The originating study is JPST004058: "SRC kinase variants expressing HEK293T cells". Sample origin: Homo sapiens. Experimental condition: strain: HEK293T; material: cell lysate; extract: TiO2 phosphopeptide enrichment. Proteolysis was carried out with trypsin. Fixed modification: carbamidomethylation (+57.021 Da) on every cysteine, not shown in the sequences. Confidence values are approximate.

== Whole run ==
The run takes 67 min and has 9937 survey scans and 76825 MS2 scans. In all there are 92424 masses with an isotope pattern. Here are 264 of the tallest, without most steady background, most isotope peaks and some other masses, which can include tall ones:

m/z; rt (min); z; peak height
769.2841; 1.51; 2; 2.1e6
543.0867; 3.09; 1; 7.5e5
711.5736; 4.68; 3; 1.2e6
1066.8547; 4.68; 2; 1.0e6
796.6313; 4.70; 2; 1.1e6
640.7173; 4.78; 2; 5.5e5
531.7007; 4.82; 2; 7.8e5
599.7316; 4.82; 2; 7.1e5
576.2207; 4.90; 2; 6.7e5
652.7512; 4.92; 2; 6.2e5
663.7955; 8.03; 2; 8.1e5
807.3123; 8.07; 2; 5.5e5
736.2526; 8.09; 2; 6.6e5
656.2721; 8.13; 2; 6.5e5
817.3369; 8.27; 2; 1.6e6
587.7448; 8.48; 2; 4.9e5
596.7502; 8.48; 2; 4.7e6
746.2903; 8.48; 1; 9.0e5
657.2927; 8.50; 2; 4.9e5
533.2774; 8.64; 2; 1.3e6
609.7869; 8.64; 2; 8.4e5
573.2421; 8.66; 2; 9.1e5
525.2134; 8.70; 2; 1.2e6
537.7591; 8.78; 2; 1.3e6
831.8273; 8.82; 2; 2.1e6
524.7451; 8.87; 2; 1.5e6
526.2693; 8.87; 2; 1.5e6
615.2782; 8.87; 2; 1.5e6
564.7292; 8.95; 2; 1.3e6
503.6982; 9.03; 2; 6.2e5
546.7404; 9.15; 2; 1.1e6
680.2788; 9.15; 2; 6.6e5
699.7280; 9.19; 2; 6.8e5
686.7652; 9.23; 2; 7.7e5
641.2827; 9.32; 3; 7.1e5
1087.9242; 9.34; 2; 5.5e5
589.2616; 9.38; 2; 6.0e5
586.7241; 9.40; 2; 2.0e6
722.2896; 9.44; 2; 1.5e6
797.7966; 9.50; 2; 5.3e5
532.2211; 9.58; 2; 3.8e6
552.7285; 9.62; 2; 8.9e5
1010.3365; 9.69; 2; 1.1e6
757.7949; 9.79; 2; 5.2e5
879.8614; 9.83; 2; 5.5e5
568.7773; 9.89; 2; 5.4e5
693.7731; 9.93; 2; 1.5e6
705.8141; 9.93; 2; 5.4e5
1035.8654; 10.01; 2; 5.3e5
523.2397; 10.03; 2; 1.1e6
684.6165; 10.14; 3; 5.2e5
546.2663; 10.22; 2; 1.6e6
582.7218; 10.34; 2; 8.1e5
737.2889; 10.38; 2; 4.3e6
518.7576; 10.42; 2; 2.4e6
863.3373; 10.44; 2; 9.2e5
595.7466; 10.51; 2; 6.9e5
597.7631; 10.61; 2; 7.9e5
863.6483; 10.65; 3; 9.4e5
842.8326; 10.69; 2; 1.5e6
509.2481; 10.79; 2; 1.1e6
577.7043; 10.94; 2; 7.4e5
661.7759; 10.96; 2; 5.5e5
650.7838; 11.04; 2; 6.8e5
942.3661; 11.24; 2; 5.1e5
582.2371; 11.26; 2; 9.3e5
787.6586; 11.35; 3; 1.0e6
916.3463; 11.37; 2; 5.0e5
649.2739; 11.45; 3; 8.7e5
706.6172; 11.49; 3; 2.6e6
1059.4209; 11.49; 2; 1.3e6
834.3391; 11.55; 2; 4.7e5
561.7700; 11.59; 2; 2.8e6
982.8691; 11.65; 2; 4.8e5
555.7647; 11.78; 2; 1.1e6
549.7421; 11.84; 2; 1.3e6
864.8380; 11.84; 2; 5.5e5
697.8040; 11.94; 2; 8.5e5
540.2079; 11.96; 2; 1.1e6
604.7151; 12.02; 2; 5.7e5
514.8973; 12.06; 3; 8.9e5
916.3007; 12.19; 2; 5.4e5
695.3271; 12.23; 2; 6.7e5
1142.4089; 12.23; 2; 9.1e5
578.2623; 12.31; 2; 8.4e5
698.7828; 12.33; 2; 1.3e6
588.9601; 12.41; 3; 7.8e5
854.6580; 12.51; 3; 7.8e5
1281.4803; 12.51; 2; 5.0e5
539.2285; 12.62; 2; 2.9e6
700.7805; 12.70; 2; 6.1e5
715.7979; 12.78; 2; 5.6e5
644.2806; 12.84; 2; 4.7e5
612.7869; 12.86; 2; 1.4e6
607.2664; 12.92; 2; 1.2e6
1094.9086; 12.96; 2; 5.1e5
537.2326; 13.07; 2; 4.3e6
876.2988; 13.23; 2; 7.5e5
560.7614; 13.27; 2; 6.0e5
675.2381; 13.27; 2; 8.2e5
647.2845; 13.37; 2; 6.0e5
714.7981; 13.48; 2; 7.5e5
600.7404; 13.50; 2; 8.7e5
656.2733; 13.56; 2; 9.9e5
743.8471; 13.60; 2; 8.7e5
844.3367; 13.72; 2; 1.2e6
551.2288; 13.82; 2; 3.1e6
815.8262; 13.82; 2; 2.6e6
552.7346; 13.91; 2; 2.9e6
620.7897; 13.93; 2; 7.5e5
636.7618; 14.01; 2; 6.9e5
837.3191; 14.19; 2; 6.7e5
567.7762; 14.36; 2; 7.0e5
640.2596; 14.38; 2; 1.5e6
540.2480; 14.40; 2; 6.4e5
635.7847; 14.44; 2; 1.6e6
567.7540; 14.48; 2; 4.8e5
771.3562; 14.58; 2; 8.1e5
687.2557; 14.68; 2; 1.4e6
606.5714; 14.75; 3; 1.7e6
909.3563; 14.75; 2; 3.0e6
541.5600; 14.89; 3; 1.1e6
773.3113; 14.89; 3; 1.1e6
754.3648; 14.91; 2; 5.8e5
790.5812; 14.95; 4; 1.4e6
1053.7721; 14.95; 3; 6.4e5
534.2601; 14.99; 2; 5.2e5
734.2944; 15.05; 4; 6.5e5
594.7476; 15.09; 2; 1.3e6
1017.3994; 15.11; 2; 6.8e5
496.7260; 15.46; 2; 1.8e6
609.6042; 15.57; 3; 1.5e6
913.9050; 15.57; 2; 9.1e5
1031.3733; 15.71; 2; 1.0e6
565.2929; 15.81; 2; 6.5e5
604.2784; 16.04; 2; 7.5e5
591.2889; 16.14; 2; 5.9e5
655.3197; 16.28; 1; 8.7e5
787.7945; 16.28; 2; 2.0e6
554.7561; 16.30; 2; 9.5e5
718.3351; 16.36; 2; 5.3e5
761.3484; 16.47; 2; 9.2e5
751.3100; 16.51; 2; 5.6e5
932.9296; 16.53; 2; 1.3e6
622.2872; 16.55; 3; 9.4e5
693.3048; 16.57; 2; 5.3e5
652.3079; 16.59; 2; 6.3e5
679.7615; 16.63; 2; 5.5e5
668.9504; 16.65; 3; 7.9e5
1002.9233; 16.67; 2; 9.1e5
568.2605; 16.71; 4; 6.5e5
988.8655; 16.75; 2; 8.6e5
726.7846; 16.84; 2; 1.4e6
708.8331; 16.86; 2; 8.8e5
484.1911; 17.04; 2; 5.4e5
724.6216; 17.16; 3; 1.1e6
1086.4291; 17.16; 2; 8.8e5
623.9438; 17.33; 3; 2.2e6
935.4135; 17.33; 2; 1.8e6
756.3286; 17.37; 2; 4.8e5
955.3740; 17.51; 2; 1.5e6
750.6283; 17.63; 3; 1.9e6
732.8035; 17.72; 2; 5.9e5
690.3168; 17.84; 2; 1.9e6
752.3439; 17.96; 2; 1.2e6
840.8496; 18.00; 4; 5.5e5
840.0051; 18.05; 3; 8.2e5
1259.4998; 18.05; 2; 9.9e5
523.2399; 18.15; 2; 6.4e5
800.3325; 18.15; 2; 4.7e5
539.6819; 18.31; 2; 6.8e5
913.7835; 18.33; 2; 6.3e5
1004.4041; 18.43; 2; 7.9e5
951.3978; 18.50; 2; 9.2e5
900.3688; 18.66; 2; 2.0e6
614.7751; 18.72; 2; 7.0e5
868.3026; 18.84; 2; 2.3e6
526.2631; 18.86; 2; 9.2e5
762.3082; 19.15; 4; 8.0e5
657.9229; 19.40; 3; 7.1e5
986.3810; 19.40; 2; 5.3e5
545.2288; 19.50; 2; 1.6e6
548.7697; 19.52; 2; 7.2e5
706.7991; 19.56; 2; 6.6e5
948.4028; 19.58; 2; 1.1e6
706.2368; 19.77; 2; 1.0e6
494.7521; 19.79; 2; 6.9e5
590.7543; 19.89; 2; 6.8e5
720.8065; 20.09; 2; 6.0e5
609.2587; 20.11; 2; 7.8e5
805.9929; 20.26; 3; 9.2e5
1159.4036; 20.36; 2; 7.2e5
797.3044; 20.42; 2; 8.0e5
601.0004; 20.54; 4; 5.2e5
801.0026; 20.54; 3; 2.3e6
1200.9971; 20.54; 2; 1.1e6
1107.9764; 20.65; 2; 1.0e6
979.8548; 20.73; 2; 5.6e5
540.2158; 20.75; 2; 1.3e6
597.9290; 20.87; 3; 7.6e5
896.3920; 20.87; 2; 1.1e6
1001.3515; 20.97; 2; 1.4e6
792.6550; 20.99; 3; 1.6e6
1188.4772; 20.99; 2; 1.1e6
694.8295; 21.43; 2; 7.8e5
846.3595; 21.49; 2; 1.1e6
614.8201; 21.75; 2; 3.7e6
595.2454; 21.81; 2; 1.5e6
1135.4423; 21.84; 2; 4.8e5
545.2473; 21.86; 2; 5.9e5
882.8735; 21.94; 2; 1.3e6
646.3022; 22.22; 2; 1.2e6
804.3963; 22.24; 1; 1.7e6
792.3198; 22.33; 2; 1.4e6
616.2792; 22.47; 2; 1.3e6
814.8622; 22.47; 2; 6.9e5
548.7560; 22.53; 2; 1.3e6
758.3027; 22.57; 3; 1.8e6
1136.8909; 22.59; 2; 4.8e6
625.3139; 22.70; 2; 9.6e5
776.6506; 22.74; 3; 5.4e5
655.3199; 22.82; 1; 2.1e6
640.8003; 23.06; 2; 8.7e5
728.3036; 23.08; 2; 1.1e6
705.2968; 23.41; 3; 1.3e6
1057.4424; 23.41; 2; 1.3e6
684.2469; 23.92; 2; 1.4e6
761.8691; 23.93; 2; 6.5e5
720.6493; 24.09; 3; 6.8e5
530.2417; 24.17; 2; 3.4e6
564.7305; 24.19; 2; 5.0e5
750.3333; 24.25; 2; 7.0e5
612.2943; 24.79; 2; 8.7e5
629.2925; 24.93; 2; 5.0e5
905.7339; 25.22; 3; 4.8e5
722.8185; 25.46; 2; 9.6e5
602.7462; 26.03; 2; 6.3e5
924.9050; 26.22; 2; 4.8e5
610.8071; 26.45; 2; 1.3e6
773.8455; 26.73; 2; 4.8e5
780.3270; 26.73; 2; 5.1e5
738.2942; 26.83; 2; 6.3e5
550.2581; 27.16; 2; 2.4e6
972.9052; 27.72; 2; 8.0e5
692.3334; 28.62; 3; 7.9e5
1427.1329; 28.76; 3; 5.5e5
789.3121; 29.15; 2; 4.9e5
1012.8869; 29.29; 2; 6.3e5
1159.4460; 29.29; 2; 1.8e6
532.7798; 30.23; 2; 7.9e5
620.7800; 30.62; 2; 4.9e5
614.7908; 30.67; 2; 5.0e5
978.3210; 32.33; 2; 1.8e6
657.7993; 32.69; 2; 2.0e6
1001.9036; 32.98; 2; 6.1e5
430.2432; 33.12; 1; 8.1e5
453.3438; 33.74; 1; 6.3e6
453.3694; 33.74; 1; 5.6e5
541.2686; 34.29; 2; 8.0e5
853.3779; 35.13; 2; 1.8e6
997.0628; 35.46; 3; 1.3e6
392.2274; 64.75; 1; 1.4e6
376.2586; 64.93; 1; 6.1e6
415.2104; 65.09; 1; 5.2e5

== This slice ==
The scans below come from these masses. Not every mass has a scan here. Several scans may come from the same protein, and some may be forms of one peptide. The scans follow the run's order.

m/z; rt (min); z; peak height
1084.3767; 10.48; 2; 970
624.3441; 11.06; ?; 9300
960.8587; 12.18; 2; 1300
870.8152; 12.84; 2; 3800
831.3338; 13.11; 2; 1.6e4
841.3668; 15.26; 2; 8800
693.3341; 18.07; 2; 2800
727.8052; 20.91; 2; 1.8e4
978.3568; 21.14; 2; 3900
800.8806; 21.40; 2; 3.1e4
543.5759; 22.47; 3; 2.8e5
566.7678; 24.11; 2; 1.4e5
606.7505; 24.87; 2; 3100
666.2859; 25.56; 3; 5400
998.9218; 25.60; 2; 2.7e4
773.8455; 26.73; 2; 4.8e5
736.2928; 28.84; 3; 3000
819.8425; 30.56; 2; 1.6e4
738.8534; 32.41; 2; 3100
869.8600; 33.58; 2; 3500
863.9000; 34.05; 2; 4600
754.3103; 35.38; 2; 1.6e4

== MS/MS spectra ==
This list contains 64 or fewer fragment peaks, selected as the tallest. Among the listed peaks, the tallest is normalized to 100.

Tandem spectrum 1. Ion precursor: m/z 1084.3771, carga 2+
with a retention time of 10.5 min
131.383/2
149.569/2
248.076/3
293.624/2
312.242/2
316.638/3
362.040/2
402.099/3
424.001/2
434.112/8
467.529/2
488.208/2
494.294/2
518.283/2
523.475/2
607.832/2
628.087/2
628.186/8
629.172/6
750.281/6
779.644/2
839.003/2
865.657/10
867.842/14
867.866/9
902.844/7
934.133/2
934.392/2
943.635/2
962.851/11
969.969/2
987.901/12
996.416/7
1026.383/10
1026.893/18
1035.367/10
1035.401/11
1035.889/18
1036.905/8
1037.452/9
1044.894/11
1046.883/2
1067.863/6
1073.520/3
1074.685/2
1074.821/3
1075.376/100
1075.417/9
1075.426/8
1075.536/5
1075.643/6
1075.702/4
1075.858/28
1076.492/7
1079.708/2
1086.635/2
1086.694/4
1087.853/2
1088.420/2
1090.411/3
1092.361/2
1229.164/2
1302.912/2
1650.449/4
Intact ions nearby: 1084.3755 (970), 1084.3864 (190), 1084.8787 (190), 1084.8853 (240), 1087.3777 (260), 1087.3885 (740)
Interpretation: EHS[+79.9663]PDSDAY[+79.9663]NSGDDKNEK (prob. 40%); or EHS[+79.9663]PDSDAYNS[+79.9663]GDDKNEK (prob. 15%)
Source protein: Zinc finger CCCH domain-containing protein 13 (ZC3H13, Q5T200), if the peptide is right
Matched peaks (first sequence): {"b(3)": 434.112, "y(4)": 518.283, "b(5)-18": 628.186, "b(7)-98": 750.281, "y(15)(2+)": 867.842, "parent-98(2+)": 1035.401, "parent-18(2+)": 1075.376, "parent-17(2+)": 1075.858, "b(14)": 1650.449}

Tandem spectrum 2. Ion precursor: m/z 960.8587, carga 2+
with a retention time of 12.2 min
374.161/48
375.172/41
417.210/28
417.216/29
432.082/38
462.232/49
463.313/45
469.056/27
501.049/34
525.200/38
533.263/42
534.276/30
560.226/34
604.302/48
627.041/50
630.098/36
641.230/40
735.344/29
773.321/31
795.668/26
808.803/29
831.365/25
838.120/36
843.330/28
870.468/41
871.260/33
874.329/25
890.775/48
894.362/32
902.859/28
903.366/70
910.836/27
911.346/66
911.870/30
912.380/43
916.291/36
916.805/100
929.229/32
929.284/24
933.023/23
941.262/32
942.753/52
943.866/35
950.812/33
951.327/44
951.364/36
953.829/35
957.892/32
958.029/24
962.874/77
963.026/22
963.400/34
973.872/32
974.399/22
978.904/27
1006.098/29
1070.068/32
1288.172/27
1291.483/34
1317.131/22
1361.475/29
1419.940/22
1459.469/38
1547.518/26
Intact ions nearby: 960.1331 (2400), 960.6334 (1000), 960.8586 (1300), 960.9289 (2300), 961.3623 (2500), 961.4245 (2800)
Interpretation: SSAQADSGSS[+79.9663]DDEAASEAR (prob. 40%); or SSAQADSGS[+79.9663]SDDEAASEAR (prob. 25%); or SSAQADS[+79.9663]GSSDDEAASEAR (prob. 25%)
Source protein: Interferon-related developmental regulator 2 (IFRD2, Q12894)
Matched peaks (first sequence): {"b(4)": 374.161, "y(4)": 462.232, "y(5)": 533.263, "b(6)": 560.226, "y(6)": 604.302, "parent-98(2+)": 911.870, "parent-98(2+) 13C": 912.380, "y(9)": 963.400, "y(13)": 1361.475, "b(15)": 1459.469, "y(15)": 1547.518}

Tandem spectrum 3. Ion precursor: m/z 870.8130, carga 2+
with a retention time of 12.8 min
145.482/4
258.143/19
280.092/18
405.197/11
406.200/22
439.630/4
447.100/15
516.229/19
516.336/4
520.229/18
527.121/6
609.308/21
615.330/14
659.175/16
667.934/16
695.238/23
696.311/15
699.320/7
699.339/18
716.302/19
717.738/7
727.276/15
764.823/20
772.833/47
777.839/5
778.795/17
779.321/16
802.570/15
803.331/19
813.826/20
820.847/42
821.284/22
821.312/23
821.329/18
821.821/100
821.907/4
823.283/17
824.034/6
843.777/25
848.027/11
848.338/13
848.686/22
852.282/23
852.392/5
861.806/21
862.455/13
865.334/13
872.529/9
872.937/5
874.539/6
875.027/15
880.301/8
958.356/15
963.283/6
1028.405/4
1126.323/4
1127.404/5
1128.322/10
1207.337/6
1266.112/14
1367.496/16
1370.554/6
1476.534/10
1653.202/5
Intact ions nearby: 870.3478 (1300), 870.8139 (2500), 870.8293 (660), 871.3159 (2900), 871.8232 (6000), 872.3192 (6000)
Interpretation: KEEEVT[+79.9663]S[+79.9663]EEDEEK (prob. 99%)
Source protein: DNA-directed RNA polymerase III subunit RPC7-like (POLR3GL, Q9BT43)
Matched peaks: {"b(2)": 258.143, "y(3)": 405.197, "b(4)": 516.229, "y(4)": 520.229, "parent-98(2+)": 821.821, "parent-18(2+)": 861.806, "b(7)-98": 865.334, "y(8)": 1126.323, "y(9)-98": 1127.404, "b(11)-98": 1367.496}

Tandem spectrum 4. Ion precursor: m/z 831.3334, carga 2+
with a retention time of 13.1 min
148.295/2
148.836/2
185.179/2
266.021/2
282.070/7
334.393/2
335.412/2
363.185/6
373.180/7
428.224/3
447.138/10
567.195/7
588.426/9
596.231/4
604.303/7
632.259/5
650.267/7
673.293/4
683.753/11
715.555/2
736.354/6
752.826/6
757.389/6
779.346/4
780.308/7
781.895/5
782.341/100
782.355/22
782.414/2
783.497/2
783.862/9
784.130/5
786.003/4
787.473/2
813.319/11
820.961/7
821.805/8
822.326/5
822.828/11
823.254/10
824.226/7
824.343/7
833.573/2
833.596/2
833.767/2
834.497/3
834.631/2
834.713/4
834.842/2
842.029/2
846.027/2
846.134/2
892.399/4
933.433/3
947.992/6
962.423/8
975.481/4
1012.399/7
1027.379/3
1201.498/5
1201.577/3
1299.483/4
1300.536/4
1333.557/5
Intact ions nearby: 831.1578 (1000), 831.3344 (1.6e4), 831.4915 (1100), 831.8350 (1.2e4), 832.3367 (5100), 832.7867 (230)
Interpretation: SERTES[+79.9663]LEGDDESK (prob. 50%); or SERT[+79.9663]ESLEGDDESK (prob. 20%); or S[+79.9663]ERTESLEGDDESK (prob. 20%)
Source protein: Zinc finger CCCH domain-containing protein 13 (ZC3H13, Q5T200)
Matched peaks (first sequence): {"y(3)": 363.185, "b(3)": 373.180, "int(DDES)": 447.138, "y(6)-18": 632.259, "y(6)": 650.267, "parent-98(2+)": 782.341, "parent-18(2+)": 822.326, "parent-17(2+)": 822.828, "y(8)": 892.399, "b(8)": 1012.399, "b(11)-98": 1201.498, "b(11)": 1299.483}

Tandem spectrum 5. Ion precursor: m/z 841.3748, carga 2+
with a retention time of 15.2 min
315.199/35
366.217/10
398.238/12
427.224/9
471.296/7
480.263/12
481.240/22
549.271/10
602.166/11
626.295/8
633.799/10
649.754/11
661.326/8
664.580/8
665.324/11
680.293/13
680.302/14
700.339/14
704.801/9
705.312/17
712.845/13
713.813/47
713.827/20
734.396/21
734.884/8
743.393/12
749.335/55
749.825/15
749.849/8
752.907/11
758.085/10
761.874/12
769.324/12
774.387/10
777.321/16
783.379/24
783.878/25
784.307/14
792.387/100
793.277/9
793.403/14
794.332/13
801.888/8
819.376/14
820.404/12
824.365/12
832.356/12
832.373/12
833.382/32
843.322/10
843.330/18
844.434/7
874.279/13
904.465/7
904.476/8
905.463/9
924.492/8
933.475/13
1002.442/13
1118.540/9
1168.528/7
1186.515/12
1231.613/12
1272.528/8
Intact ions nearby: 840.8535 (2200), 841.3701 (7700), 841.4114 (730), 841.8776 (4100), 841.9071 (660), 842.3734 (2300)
Interpretation: SPAPGAPTRS[+79.9663]PST[+79.9663]PAK (prob. 45%); or SPAPGAPTRS[+79.9663]PS[+79.9663]TPAK (prob. 20%); or SPAPGAPT[+79.9663]RSPST[+79.9663]PAK (prob. 15%); or SPAPGAPT[+79.9663]RSPS[+79.9663]TPAK (prob. 5%)
Source protein: Myb-binding protein 1A (MYBBP1A, Q9BQG0)
Matched peaks (first sequence): {"y(3)": 315.199, "y(4)-98": 398.238, "b(6)": 481.240, "b(8)-18": 661.326, "y(6)": 680.302, "y(14)-98(2+)": 700.339, "y(13)-18(2+)": 704.801, "y(13)(2+)": 713.813, "y(14)(2+)": 749.335, "parent-98(2+)": 792.387, "parent-18(2+)": 832.373, "b(10)-98": 904.465, "b(10)": 1002.442, "b(12)-18": 1168.528, "b(12)": 1186.515, "y(11)": 1272.528}

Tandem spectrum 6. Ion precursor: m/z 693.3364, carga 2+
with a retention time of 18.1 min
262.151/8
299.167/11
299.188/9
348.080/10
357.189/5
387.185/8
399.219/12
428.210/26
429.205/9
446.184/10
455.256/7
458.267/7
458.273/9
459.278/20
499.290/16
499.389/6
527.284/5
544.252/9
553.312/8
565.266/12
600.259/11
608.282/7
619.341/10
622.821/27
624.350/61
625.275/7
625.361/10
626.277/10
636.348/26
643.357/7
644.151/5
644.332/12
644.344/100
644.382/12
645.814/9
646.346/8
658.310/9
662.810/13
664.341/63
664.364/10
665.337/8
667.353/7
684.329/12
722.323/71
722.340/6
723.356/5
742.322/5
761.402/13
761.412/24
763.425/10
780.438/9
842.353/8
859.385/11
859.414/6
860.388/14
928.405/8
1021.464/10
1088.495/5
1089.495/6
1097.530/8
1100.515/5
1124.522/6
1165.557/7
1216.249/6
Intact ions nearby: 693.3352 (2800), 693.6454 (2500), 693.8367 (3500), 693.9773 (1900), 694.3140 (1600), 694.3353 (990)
Interpretation: AVQEVHPS[+79.9663]PVSR (prob. 99%)
Source protein: Krueppel-like factor 12 (KLF12, Q9Y4X4)
Matched peaks: {"y(2)": 262.151, "b(3)": 299.167, "b(4)": 428.210, "y(4)": 458.273, "a(5)": 499.290, "b(5)": 527.284, "y(9)(2+)": 544.252, "y(10)(2+)": 608.282, "y(6)-98": 624.350, "y(5)": 625.275, "a(6)": 636.348, "parent-98(2+)": 644.344, "b(6)": 664.341, "parent-18(2+)": 684.329, "y(6)": 722.323, "b(7)": 761.402, "y(7)-17": 842.353, "y(7)": 859.385, "b(8)": 928.405, "b(10)": 1124.522}

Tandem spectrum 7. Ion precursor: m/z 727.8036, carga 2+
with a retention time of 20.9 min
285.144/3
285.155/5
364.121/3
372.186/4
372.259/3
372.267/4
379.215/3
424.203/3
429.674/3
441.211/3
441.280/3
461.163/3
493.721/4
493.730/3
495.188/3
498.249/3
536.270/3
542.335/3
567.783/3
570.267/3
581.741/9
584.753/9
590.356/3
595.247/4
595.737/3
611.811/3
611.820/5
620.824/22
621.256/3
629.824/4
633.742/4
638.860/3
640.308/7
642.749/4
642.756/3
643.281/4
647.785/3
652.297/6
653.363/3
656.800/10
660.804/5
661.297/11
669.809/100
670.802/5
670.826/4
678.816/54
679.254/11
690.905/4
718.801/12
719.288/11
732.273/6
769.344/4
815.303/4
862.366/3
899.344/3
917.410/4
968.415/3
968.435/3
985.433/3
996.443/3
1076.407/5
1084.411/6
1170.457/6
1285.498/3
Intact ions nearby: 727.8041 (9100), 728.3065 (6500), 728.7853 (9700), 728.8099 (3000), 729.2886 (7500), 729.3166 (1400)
Interpretation: GLNSS[+79.9663]FETS[+79.9663]PKK (prob. 90%); or GLNS[+79.9663]SFETS[+79.9663]PKK (prob. 5%)
Source protein: Serine/threonine-protein kinase VRK3 (VRK3, Q8IV63)
Matched peaks (first sequence): {"b(3)": 285.155, "b(4)": 372.186, "y(3)": 372.259, "b(5)-98": 441.211, "y(4)-98": 441.280, "y(5)-98": 542.335, "y(10)-18(2+)": 633.742, "y(5)": 640.308, "y(10)(2+)": 642.749, "parent-98(2+)": 678.816, "parent-18(2+)": 718.801, "parent-17(2+)": 719.288, "y(6)": 769.344, "b(7)": 815.303, "y(8)-98": 985.433, "y(9)": 1170.457}

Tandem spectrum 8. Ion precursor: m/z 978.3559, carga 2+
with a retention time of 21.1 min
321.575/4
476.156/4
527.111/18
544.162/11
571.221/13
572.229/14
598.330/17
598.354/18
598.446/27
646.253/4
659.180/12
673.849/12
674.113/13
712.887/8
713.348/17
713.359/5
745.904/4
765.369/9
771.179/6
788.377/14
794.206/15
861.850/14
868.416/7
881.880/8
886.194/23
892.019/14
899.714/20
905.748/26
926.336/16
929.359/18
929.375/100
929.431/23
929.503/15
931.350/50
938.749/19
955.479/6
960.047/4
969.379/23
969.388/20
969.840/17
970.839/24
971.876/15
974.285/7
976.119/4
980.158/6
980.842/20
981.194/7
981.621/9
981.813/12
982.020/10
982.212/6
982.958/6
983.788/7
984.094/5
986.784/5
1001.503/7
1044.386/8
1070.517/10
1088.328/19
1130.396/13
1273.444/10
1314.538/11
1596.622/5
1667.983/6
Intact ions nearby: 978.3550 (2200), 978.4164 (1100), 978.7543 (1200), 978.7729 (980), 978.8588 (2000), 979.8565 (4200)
Interpretation: DEDS[+79.9663]DEDDELDSVQHK (prob. 90%)
Source protein: Striatin-4 (STRN4, Q9NRL3)
Matched peaks: {"b(4)": 527.111, "b(5)-98": 544.162, "y(5)": 598.330, "y(6)": 713.359, "b(6)": 771.179, "b(7)": 886.194, "parent-98(2+)": 929.359, "y(8)": 955.479, "parent-17(2+)": 969.840, "y(9)": 1070.517, "y(13)": 1596.622}

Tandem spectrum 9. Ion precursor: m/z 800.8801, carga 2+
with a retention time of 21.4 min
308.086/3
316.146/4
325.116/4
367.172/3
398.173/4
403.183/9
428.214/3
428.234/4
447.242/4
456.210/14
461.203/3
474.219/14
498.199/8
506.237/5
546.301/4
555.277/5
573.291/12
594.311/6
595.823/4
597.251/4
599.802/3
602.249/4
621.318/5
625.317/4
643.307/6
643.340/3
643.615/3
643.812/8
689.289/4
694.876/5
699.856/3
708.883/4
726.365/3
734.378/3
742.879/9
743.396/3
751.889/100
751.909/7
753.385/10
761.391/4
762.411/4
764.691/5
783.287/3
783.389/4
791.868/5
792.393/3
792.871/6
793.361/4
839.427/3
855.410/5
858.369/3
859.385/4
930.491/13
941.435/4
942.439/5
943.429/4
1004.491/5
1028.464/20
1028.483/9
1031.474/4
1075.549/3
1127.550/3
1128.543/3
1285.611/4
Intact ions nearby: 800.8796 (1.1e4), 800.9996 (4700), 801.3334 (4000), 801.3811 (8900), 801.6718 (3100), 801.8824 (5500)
Interpretation: DSISAVSSEKVS[+79.9663]PSK (prob. 75%); or DSISAVSSEKVSPS[+79.9663]K (prob. 20%)
Source protein: Microtubule-associated protein 1B (MAP1B, P46821)
Matched peaks (first sequence): {"b(3)": 316.146, "b(4)": 403.183, "b(5)-18": 456.210, "b(5)": 474.219, "y(4)": 498.199, "b(6)-18": 555.277, "b(6)": 573.291, "y(12)-98(2+)": 594.311, "y(12)(2+)": 643.307, "y(12)(2+) 13C": 643.812, "y(13)(2+)": 699.856, "parent-98(2+)": 751.889, "parent-18(2+)": 791.868, "b(9)-18": 858.369, "y(9)-98": 930.491, "y(8)": 941.435, "y(8) 13C": 942.439, "b(10)": 1004.491, "y(9)": 1028.464, "y(10)": 1127.550, "y(10) 13C": 1128.543, "y(12)": 1285.611}

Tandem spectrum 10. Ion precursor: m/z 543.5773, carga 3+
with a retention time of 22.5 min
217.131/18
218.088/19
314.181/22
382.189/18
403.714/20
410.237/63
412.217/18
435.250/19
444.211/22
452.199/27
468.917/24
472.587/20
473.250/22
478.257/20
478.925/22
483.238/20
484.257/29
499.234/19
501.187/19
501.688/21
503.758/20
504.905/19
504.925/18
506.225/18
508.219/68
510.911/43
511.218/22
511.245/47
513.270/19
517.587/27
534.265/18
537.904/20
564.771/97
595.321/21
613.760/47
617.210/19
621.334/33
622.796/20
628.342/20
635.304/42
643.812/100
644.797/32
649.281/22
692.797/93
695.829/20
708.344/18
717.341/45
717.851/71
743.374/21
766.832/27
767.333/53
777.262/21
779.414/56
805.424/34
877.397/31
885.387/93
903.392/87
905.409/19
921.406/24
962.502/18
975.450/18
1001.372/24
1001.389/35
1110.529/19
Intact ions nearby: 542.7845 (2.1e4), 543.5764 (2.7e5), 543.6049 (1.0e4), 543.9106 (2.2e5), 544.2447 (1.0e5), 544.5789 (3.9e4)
Interpretation: STSPAGQHHS[+79.9663]PISSR (prob. 25%); or MYM[+15.9949]DRRCVYYR (prob. 10%); or STSPAGQHHSPIS[+79.9663]SR (prob. 10%)
Source protein: Zinc finger CCCH domain-containing protein 13 (ZC3H13, Q5T200), if the peptide is right
Matched peaks (first sequence): {"b(5)": 444.211, "b(9)(2+)": 452.199, "parent-98(3+)": 510.911, "parent-98(3+) 13C": 511.245, "parent-17(3+)": 537.904, "y(6)-98": 628.342, "b(13)-98(2+)": 635.304, "b(9)-18": 885.387, "b(9)": 903.392}

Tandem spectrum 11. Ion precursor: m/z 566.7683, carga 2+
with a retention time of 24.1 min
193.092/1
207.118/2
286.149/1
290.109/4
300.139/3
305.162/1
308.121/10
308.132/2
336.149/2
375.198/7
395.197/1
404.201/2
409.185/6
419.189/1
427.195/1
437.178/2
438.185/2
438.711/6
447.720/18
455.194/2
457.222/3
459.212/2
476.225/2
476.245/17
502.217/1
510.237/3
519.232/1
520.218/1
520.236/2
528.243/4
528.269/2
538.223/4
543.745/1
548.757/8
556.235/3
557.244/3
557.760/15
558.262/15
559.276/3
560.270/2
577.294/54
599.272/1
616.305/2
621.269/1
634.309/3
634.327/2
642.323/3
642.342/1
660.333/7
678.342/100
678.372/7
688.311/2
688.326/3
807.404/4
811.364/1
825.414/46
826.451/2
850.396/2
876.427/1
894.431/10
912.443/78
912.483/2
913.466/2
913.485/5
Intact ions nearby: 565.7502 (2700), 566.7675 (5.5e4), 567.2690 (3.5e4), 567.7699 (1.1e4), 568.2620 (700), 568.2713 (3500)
Interpretation: GYSFTTTAER (prob. 99%)
Source protein: Actin, cytoplasmic 2 (ACTG1, P63261) (or a close relative)
Matched peaks: {"y(2)-18": 286.149, "b(3)-18": 290.109, "b(3)": 308.121, "y(3)": 375.198, "y(7)-18(2+)": 404.201, "a(4)": 427.195, "b(4)-18": 437.178, "y(8)-18(2+)": 447.720, "b(4)": 455.194, "y(4)-17": 459.212, "y(4)": 476.245, "a(5)": 528.243, "b(5)-18": 538.223, "b(5)": 556.235, "parent-18(2+)": 557.760, "parent-17(2+)": 558.262, "y(5)-18": 559.276, "y(5)-17": 560.270, "y(5)": 577.294, "y(6)-18": 660.333, "y(6)": 678.342, "y(7)-18": 807.404, "b(8)-18": 811.364, "y(7)": 825.414, "y(8)-18": 894.431, "y(8)": 912.443}

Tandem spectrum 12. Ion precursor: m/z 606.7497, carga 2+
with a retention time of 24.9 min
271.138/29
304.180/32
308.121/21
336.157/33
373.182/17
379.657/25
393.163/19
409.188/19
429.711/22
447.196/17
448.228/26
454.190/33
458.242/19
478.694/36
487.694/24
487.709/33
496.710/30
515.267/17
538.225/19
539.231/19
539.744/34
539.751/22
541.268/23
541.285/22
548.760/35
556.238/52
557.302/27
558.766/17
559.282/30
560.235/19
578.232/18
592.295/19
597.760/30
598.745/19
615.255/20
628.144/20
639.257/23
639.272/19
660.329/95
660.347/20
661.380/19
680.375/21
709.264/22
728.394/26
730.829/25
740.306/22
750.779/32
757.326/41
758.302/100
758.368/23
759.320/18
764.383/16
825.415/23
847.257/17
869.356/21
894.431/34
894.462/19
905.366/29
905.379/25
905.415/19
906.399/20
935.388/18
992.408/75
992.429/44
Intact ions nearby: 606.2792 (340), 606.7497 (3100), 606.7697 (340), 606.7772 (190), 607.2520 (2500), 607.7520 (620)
Against scan 11, this peptide measures about 79.96 Da heavier. The peaks in common include that scan's b(3) and b(5). Moved by the same mass: that scan's y(6) to 758.302, y(7) to 905.379, y(8) to 992.408.
Interpretation: GYSFTTT[+79.9663]AER (prob. 80%); or GYSFTT[+79.9663]TAER (prob. 15%)
Source protein: Actin, cytoplasmic 2 (ACTG1, P63261) (or a close relative)
Matched peaks (first sequence): {"b(3)": 308.121, "int(SFT)": 336.157, "y(6)(2+)": 379.657, "y(4)-98": 458.242, "y(8)-18(2+)": 487.709, "y(8)(2+)": 496.710, "b(5)-18": 538.225, "b(5)": 556.238, "y(5)-98": 559.282, "y(9)(2+)": 578.232, "y(5)-18": 639.257, "b(6)-18": 639.272, "y(6)-98": 660.329, "y(6)-18": 740.306, "y(6)": 758.302, "y(8)-98": 894.431, "y(7)": 905.379, "y(8)": 992.408}

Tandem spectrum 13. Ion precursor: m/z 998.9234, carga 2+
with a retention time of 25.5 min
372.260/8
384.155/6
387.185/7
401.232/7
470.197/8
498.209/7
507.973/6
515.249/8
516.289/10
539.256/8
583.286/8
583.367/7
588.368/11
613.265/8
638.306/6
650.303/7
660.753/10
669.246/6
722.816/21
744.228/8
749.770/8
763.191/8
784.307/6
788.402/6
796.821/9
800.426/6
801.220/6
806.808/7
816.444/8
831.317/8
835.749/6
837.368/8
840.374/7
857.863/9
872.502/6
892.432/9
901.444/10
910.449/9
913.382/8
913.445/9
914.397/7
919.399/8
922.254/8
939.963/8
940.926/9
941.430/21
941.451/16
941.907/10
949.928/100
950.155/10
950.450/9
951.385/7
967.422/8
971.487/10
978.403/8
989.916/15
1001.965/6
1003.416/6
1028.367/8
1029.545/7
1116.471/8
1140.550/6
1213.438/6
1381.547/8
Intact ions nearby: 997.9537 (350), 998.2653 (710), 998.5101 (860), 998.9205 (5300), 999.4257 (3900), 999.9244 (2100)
Interpretation: GNIETTS[+79.9663]EDGQVFS[+79.9663]PKK (prob. 80%); or GNIETT[+79.9663]SEDGQVFS[+79.9663]PKK (prob. 5%)
Source protein: Zinc finger CCCH domain-containing protein 13 (ZC3H13, Q5T200)
Matched peaks (first sequence): {"y(3)": 372.260, "b(5)": 515.249, "y(4)": 539.256, "y(8)-98": 872.502, "y(15)(2+)": 913.382, "y(7)": 913.445, "parent-98(2+)": 949.928, "parent-18(2+)": 989.916, "y(11)": 1381.547}

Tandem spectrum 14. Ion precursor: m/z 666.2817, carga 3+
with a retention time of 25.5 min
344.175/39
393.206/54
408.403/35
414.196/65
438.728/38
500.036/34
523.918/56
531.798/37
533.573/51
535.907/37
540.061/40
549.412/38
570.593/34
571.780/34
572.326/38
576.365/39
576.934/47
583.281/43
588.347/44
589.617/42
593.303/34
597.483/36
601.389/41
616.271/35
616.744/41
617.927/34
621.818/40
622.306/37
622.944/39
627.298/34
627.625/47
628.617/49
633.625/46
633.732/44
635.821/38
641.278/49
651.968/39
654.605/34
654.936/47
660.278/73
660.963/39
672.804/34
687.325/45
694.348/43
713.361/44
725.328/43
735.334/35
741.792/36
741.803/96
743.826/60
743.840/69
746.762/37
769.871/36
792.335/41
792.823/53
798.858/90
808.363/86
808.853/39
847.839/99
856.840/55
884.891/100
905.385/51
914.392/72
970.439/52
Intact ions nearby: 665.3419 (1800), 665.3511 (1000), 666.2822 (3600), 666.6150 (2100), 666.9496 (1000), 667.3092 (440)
Interpretation: GNIETTS[+79.9663]EDGQVFS[+79.9663]PKK (prob. 55%); or GNIETT[+79.9663]SEDGQVFS[+79.9663]PKK (prob. 25%); or GNIET[+79.9663]TSEDGQVFS[+79.9663]PKK (prob. 5%)
Source protein: Zinc finger CCCH domain-containing protein 13 (ZC3H13, Q5T200)
Matched peaks (first sequence): {"y(6)(2+)": 393.206, "b(4)": 414.196, "y(5)-98": 588.347, "parent-98(3+)": 633.625, "parent-18(3+)": 660.278, "y(12)(2+)": 741.803, "y(13)(2+)": 792.335, "y(14)-18(2+)": 847.839, "y(14)(2+)": 856.840}

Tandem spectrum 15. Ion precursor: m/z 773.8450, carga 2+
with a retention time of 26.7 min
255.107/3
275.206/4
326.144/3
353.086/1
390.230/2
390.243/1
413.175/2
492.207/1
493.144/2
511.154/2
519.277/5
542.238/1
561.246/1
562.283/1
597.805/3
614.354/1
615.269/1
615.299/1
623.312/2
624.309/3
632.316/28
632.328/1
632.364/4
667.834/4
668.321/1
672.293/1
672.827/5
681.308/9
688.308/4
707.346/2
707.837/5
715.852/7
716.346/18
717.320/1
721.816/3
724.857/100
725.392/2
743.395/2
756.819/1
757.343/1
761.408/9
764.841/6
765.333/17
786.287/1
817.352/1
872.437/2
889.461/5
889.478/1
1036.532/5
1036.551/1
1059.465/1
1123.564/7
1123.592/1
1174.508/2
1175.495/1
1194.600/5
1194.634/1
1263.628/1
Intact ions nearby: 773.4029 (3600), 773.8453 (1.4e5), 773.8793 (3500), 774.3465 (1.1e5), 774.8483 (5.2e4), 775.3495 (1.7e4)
Interpretation: NAS[+79.9663]ASFQELEDKK (prob. 99%)
Source protein: DnaJ homolog subfamily C member 2 (DNAJC2, Q99543)
Matched peaks: {"b(3)-98": 255.107, "y(2)": 275.206, "b(4)-98": 326.144, "b(3)": 353.086, "y(3)": 390.230, "b(5)-98": 413.175, "int(SFQE)": 492.207, "b(5)-18": 493.144, "b(5)": 511.154, "y(4)": 519.277, "y(9)(2+)": 562.283, "y(10)(2+)": 597.805, "y(5)-18": 614.354, "y(11)-98(2+)": 632.316, "y(5)": 632.364, "y(12)-98(2+)": 667.834, "y(11)-18(2+)": 672.293, "y(11)(2+)": 681.308, "b(7)-98": 688.308, "parent-98(2+)": 724.857, "y(6)-18": 743.395, "y(6)": 761.408, "parent-18(2+)": 764.841, "parent-17(2+)": 765.333, "b(7)": 786.287, "b(8)-98": 817.352, "y(7)-17": 872.437, "y(7)": 889.461, "y(8)": 1036.532, "b(10)-98": 1059.465, "y(9)": 1123.564, "b(11)-98": 1174.508, "y(10)": 1194.600, "y(11)-98": 1263.628}

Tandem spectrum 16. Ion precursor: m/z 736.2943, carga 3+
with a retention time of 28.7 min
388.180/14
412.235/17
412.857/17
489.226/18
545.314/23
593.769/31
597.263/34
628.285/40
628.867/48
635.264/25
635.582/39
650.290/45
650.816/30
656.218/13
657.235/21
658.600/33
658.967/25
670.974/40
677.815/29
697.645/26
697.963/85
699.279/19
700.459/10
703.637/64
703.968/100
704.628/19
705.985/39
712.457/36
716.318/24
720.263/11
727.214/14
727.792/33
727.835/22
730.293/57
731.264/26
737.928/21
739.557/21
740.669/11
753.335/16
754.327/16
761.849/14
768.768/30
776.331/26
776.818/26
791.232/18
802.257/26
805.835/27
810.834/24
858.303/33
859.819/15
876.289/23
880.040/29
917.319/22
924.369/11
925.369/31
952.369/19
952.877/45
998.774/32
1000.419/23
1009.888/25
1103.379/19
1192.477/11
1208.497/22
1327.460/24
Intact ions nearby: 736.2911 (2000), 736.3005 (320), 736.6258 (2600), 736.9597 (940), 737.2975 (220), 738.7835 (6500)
Interpretation: TSDGKS[+79.9663]PTS[+79.9663]PTS[+79.9663]PHMPALR (prob. 35%)
Source protein: Transcription factor SOX-5 (SOX5, P35711), if the peptide is right
Matched peaks: {"int(SDGK)": 388.180, "b(5)": 489.226, "y(10)(2+)": 593.769, "y(11)-98(2+)": 628.285, "b(6)": 656.218, "parent-98(3+)": 703.637, "parent-98(3+) 13C": 703.968, "y(12)(2+)": 727.792, "parent-18(3+)": 730.293, "y(13)(2+)": 776.331, "b(14)-17(2+)": 802.257, "y(14)-98(2+)": 810.834, "y(14)(2+)": 859.819, "b(15)(2+)": 876.289, "y(16)(2+)": 952.369, "y(17)(2+)": 1009.888}

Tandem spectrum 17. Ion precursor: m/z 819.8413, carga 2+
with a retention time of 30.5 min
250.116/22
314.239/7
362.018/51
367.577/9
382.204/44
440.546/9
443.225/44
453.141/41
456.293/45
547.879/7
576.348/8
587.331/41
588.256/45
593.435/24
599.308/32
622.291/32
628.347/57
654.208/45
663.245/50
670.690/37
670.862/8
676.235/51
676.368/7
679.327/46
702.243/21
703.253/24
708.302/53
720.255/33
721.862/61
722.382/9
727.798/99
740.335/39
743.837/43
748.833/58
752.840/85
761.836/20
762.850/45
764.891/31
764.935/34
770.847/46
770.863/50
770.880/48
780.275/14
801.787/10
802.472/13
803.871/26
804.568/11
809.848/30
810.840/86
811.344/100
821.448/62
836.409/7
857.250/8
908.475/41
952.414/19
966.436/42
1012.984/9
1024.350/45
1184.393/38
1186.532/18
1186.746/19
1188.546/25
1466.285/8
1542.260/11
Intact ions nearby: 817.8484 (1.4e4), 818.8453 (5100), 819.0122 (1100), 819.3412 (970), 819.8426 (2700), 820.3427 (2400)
Interpretation: SPTS[+79.9663]PT[+79.9663]SPHMPALR (prob. 25%); or S[+79.9663]PTSPT[+79.9663]SPHMPALR (prob. 20%); or S[+79.9663]PTS[+79.9663]PTSPHMPALR (prob. 15%); or SPT[+79.9663]SPT[+79.9663]SPHMPALR (prob. 10%)
Source protein: Transcription factor SOX-5 (SOX5, P35711), if the peptide is right
Matched peaks (first sequence): {"b(4)": 453.141, "y(4)": 456.293, "y(5)": 587.331, "b(12)(2+)": 676.235, "b(7)-98": 720.255, "y(12)(2+)": 727.798, "parent-98(2+)": 770.847, "parent-18(2+)": 810.840, "parent-17(2+)": 811.344, "y(7)": 821.448, "y(8)": 908.475, "y(10)": 1186.532}

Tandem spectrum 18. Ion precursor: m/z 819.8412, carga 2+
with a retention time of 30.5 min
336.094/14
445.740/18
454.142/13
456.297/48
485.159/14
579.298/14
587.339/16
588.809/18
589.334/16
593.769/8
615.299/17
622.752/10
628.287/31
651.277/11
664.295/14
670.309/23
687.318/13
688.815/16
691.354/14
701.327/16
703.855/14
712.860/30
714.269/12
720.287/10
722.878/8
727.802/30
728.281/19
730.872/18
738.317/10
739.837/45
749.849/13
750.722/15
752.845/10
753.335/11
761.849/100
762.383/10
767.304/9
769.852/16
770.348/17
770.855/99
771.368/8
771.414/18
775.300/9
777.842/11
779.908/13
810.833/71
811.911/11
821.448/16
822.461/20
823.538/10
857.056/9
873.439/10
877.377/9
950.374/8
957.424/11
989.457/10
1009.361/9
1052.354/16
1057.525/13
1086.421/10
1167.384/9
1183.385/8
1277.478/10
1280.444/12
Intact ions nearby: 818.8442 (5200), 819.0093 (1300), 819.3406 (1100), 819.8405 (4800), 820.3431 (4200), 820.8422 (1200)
Interpretation: SPTS[+79.9663]PTS[+79.9663]PHMPALR (prob. 70%); or SPTSPT[+79.9663]S[+79.9663]PHMPALR (prob. 15%); or S[+79.9663]PTSPTS[+79.9663]PHMPALR (prob. 10%); or SPT[+79.9663]SPTS[+79.9663]PHMPALR (prob. 5%)
Source protein: Transcription factor SOX-5 (SOX5, P35711)
Matched peaks (first sequence): {"y(8)-98(2+)": 445.740, "y(4)": 456.297, "y(5)": 587.339, "y(10)(2+)": 593.769, "y(11)-98(2+)": 628.287, "y(12)(2+)": 727.802, "parent-98(2+)": 770.855, "parent-18(2+)": 810.833, "y(7)": 821.448, "b(9)": 1052.354, "b(10)": 1183.385, "b(11)": 1280.444}

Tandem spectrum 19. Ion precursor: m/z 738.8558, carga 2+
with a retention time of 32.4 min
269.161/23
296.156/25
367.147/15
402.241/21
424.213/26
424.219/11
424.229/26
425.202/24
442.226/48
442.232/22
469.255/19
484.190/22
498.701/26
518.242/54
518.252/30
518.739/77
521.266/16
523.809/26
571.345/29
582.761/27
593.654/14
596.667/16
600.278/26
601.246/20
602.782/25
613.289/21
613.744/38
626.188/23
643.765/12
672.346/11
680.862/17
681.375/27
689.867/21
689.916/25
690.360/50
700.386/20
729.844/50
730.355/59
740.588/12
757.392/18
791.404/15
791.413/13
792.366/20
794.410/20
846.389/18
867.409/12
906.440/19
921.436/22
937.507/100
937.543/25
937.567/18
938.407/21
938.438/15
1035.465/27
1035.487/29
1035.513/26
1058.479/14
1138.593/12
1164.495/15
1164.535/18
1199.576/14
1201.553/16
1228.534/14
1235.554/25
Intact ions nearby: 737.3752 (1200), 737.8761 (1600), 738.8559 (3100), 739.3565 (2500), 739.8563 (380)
Interpretation: QLAEPAS[+79.9663]EPDVLK (prob. 99%)
Source protein: MAX gene-associated protein (MGA, Q8IWI9)
Matched peaks: {"b(3)-17": 296.156, "b(4)-18": 424.219, "b(4)-17": 425.202, "b(4)": 442.232, "y(9)-98(2+)": 469.255, "y(9)(2+)": 518.242, "b(5)-18": 521.266, "y(5)": 571.345, "y(10)(2+)": 582.761, "parent-98(2+)": 689.867, "y(6)": 700.386, "parent-18(2+)": 729.844, "y(9)-98": 937.507, "y(9)": 1035.465, "y(11)": 1235.554}

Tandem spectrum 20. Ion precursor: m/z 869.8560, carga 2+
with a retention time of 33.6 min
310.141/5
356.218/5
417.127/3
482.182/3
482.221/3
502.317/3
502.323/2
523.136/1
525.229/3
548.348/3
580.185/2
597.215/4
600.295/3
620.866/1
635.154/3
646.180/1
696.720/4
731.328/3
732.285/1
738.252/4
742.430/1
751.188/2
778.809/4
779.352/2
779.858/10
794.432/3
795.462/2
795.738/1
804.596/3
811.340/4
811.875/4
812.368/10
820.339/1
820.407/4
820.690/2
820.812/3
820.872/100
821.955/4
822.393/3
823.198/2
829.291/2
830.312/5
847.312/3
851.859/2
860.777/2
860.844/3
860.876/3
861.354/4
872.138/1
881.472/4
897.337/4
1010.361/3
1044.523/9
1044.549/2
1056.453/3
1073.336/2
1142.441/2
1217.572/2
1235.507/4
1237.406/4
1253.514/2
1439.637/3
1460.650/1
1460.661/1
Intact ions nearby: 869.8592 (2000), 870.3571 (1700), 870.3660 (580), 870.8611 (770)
Interpretation: T[+79.9663]PEDGDYSYEIIEK (prob. 99%)
Source protein: Microtubule-associated protein 1B (MAP1B, P46821)
Matched peaks: {"b(3)-98": 310.141, "int(EII)": 356.218, "int(EDGD)": 417.127, "b(5)-98": 482.182, "y(4)": 502.323, "b(4)": 523.136, "b(6)-98": 597.215, "y(13)(2+)": 779.352, "y(6)": 794.432, "parent-98(2+)": 820.872, "b(8)-98": 847.312, "parent-18(2+)": 860.844, "parent-17(2+)": 861.354, "y(7)": 881.472, "b(9)-98": 1010.361, "y(8)": 1044.523, "b(10)": 1237.406, "y(12)": 1460.650}

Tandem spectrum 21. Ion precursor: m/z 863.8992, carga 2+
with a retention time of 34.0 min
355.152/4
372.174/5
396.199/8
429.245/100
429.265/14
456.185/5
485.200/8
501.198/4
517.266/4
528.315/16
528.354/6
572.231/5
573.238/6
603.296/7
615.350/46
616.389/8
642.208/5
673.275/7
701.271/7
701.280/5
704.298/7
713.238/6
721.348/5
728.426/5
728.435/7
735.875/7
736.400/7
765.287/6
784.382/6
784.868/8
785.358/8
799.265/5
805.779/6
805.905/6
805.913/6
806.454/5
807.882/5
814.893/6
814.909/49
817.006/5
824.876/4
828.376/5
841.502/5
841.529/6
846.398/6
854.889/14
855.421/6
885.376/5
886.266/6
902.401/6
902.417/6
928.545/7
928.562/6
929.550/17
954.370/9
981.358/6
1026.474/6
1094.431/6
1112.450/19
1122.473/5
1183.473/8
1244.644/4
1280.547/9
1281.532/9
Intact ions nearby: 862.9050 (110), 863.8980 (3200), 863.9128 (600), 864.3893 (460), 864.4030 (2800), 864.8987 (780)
Interpretation: ASEGAS[+79.9663]SESLLSVPGQK (prob. 60%); or ASEGASS[+79.9663]ESLLSVPGQK (prob. 35%)
Source protein: DmX-like protein 2 (DMXL2, Q8TDJ6)
Matched peaks (first sequence): {"y(4)": 429.245, "b(6)-98": 485.200, "y(5)": 528.315, "b(7)-98": 572.231, "y(6)": 615.350, "b(8)-98": 701.271, "y(7)": 728.426, "y(15)-98(2+)": 735.875, "y(15)(2+)": 784.868, "b(8)": 799.265, "parent-98(2+)": 814.909, "y(16)(2+)": 828.376, "y(8)": 841.502, "parent-18(2+)": 854.889, "b(9)": 886.266, "y(9)": 928.545, "b(10)-18": 981.358, "b(11)-18": 1094.431, "b(11)": 1112.450, "b(13)-18": 1280.547}

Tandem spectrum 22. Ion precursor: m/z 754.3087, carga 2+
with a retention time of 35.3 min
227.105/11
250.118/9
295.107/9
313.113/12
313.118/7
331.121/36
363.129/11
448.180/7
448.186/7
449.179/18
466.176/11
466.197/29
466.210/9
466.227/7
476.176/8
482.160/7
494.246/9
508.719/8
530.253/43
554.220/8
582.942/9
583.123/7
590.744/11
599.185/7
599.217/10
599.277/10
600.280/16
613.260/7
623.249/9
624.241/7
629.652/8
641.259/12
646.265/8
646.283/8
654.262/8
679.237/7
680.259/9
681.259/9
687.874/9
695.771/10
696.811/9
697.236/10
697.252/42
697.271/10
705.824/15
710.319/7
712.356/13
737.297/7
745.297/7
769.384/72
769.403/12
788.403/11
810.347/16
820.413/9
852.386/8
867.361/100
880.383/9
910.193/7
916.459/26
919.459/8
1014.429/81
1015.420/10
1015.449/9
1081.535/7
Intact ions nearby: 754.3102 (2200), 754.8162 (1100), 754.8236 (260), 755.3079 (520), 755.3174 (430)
Interpretation: ESNYFGLS[+79.9663]PEER (prob. 99%)
Source protein: OTU domain-containing protein 4 (OTUD4, Q01804)
Matched peaks: {"b(3)-18": 313.113, "b(3)": 331.121, "b(4)-18": 476.176, "y(4)": 530.253, "y(5)-98": 599.277, "a(5)": 613.260, "b(5)-18": 623.249, "b(5)-17": 624.241, "b(5)": 641.259, "y(10)(2+)": 646.265, "y(5)-18": 679.237, "b(6)-18": 680.259, "b(6)-17": 681.259, "y(5)": 697.252, "y(6)-98": 712.356, "parent-18(2+)": 745.297, "y(7)-98": 769.384, "y(6)": 810.347, "y(7)": 867.361, "b(8)-98": 880.383, "y(8)-98": 916.459, "y(8)": 1014.429}

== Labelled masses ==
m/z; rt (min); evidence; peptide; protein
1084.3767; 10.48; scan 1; EHS[+79.9663]PDSDAY[+79.9663]NSGDDKNEK (only a guess); ZC3H13, if the peptide is right
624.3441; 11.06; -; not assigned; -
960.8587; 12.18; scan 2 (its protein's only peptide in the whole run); SSAQADSGSS[+79.9663]DDEAASEAR (site uncertain); IFRD2 (rests on one peptide)
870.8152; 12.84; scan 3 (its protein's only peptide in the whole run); KEEEVT[+79.9663]S[+79.9663]EEDEEK; POLR3GL (rests on one peptide)
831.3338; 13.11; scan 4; SERTES[+79.9663]LEGDDESK (site uncertain); ZC3H13
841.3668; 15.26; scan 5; SPAPGAPTRS[+79.9663]PST[+79.9663]PAK (site uncertain); MYBBP1A
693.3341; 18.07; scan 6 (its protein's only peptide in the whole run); AVQEVHPS[+79.9663]PVSR; KLF12 (rests on one peptide)
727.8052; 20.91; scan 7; GLNSS[+79.9663]FETS[+79.9663]PKK (site uncertain); VRK3
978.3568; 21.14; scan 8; DEDS[+79.9663]DEDDELDSVQHK; STRN4
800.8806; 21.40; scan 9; DSISAVSSEKVS[+79.9663]PSK (site uncertain); MAP1B
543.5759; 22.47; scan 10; STSPAGQHHS[+79.9663]PISSR (only a guess); ZC3H13, if the peptide is right
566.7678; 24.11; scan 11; GYSFTTTAER; ACTG1 (or a close relative)
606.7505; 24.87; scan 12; GYSFTTT[+79.9663]AER (site uncertain); ACTG1 (or a close relative)
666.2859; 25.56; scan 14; GNIETTS[+79.9663]EDGQVFS[+79.9663]PKK (site uncertain); ZC3H13
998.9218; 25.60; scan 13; GNIETTS[+79.9663]EDGQVFS[+79.9663]PKK (site uncertain); ZC3H13
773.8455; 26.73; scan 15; NAS[+79.9663]ASFQELEDKK; DNAJC2
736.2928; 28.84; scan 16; TSDGKS[+79.9663]PTS[+79.9663]PTS[+79.9663]PHMPALR (only a guess); SOX5, if the peptide is right
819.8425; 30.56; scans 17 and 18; SPTS[+79.9663]PTS[+79.9663]PHMPALR (site uncertain); SOX5
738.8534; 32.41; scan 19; QLAEPAS[+79.9663]EPDVLK; MGA
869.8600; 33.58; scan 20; T[+79.9663]PEDGDYSYEIIEK; MAP1B
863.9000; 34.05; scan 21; ASEGAS[+79.9663]SESLLSVPGQK (site uncertain); DMXL2
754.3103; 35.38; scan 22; ESNYFGLS[+79.9663]PEER; OTUD4

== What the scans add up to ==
- Scans 4, 13 and 14: 2 peptides of Zinc finger CCCH domain-containing protein 13 (ZC3H13, Q5T200). These scans cover residues 980-996 and 1433-1446 of its 1668 residues. Scans 1 and 10 may belong here too.
- Scans 9 and 20: 2 peptides of Microtubule-associated protein 1B (MAP1B, P46821). These scans cover residues 1241-1255 and 1932-1945 of its 2468 residues.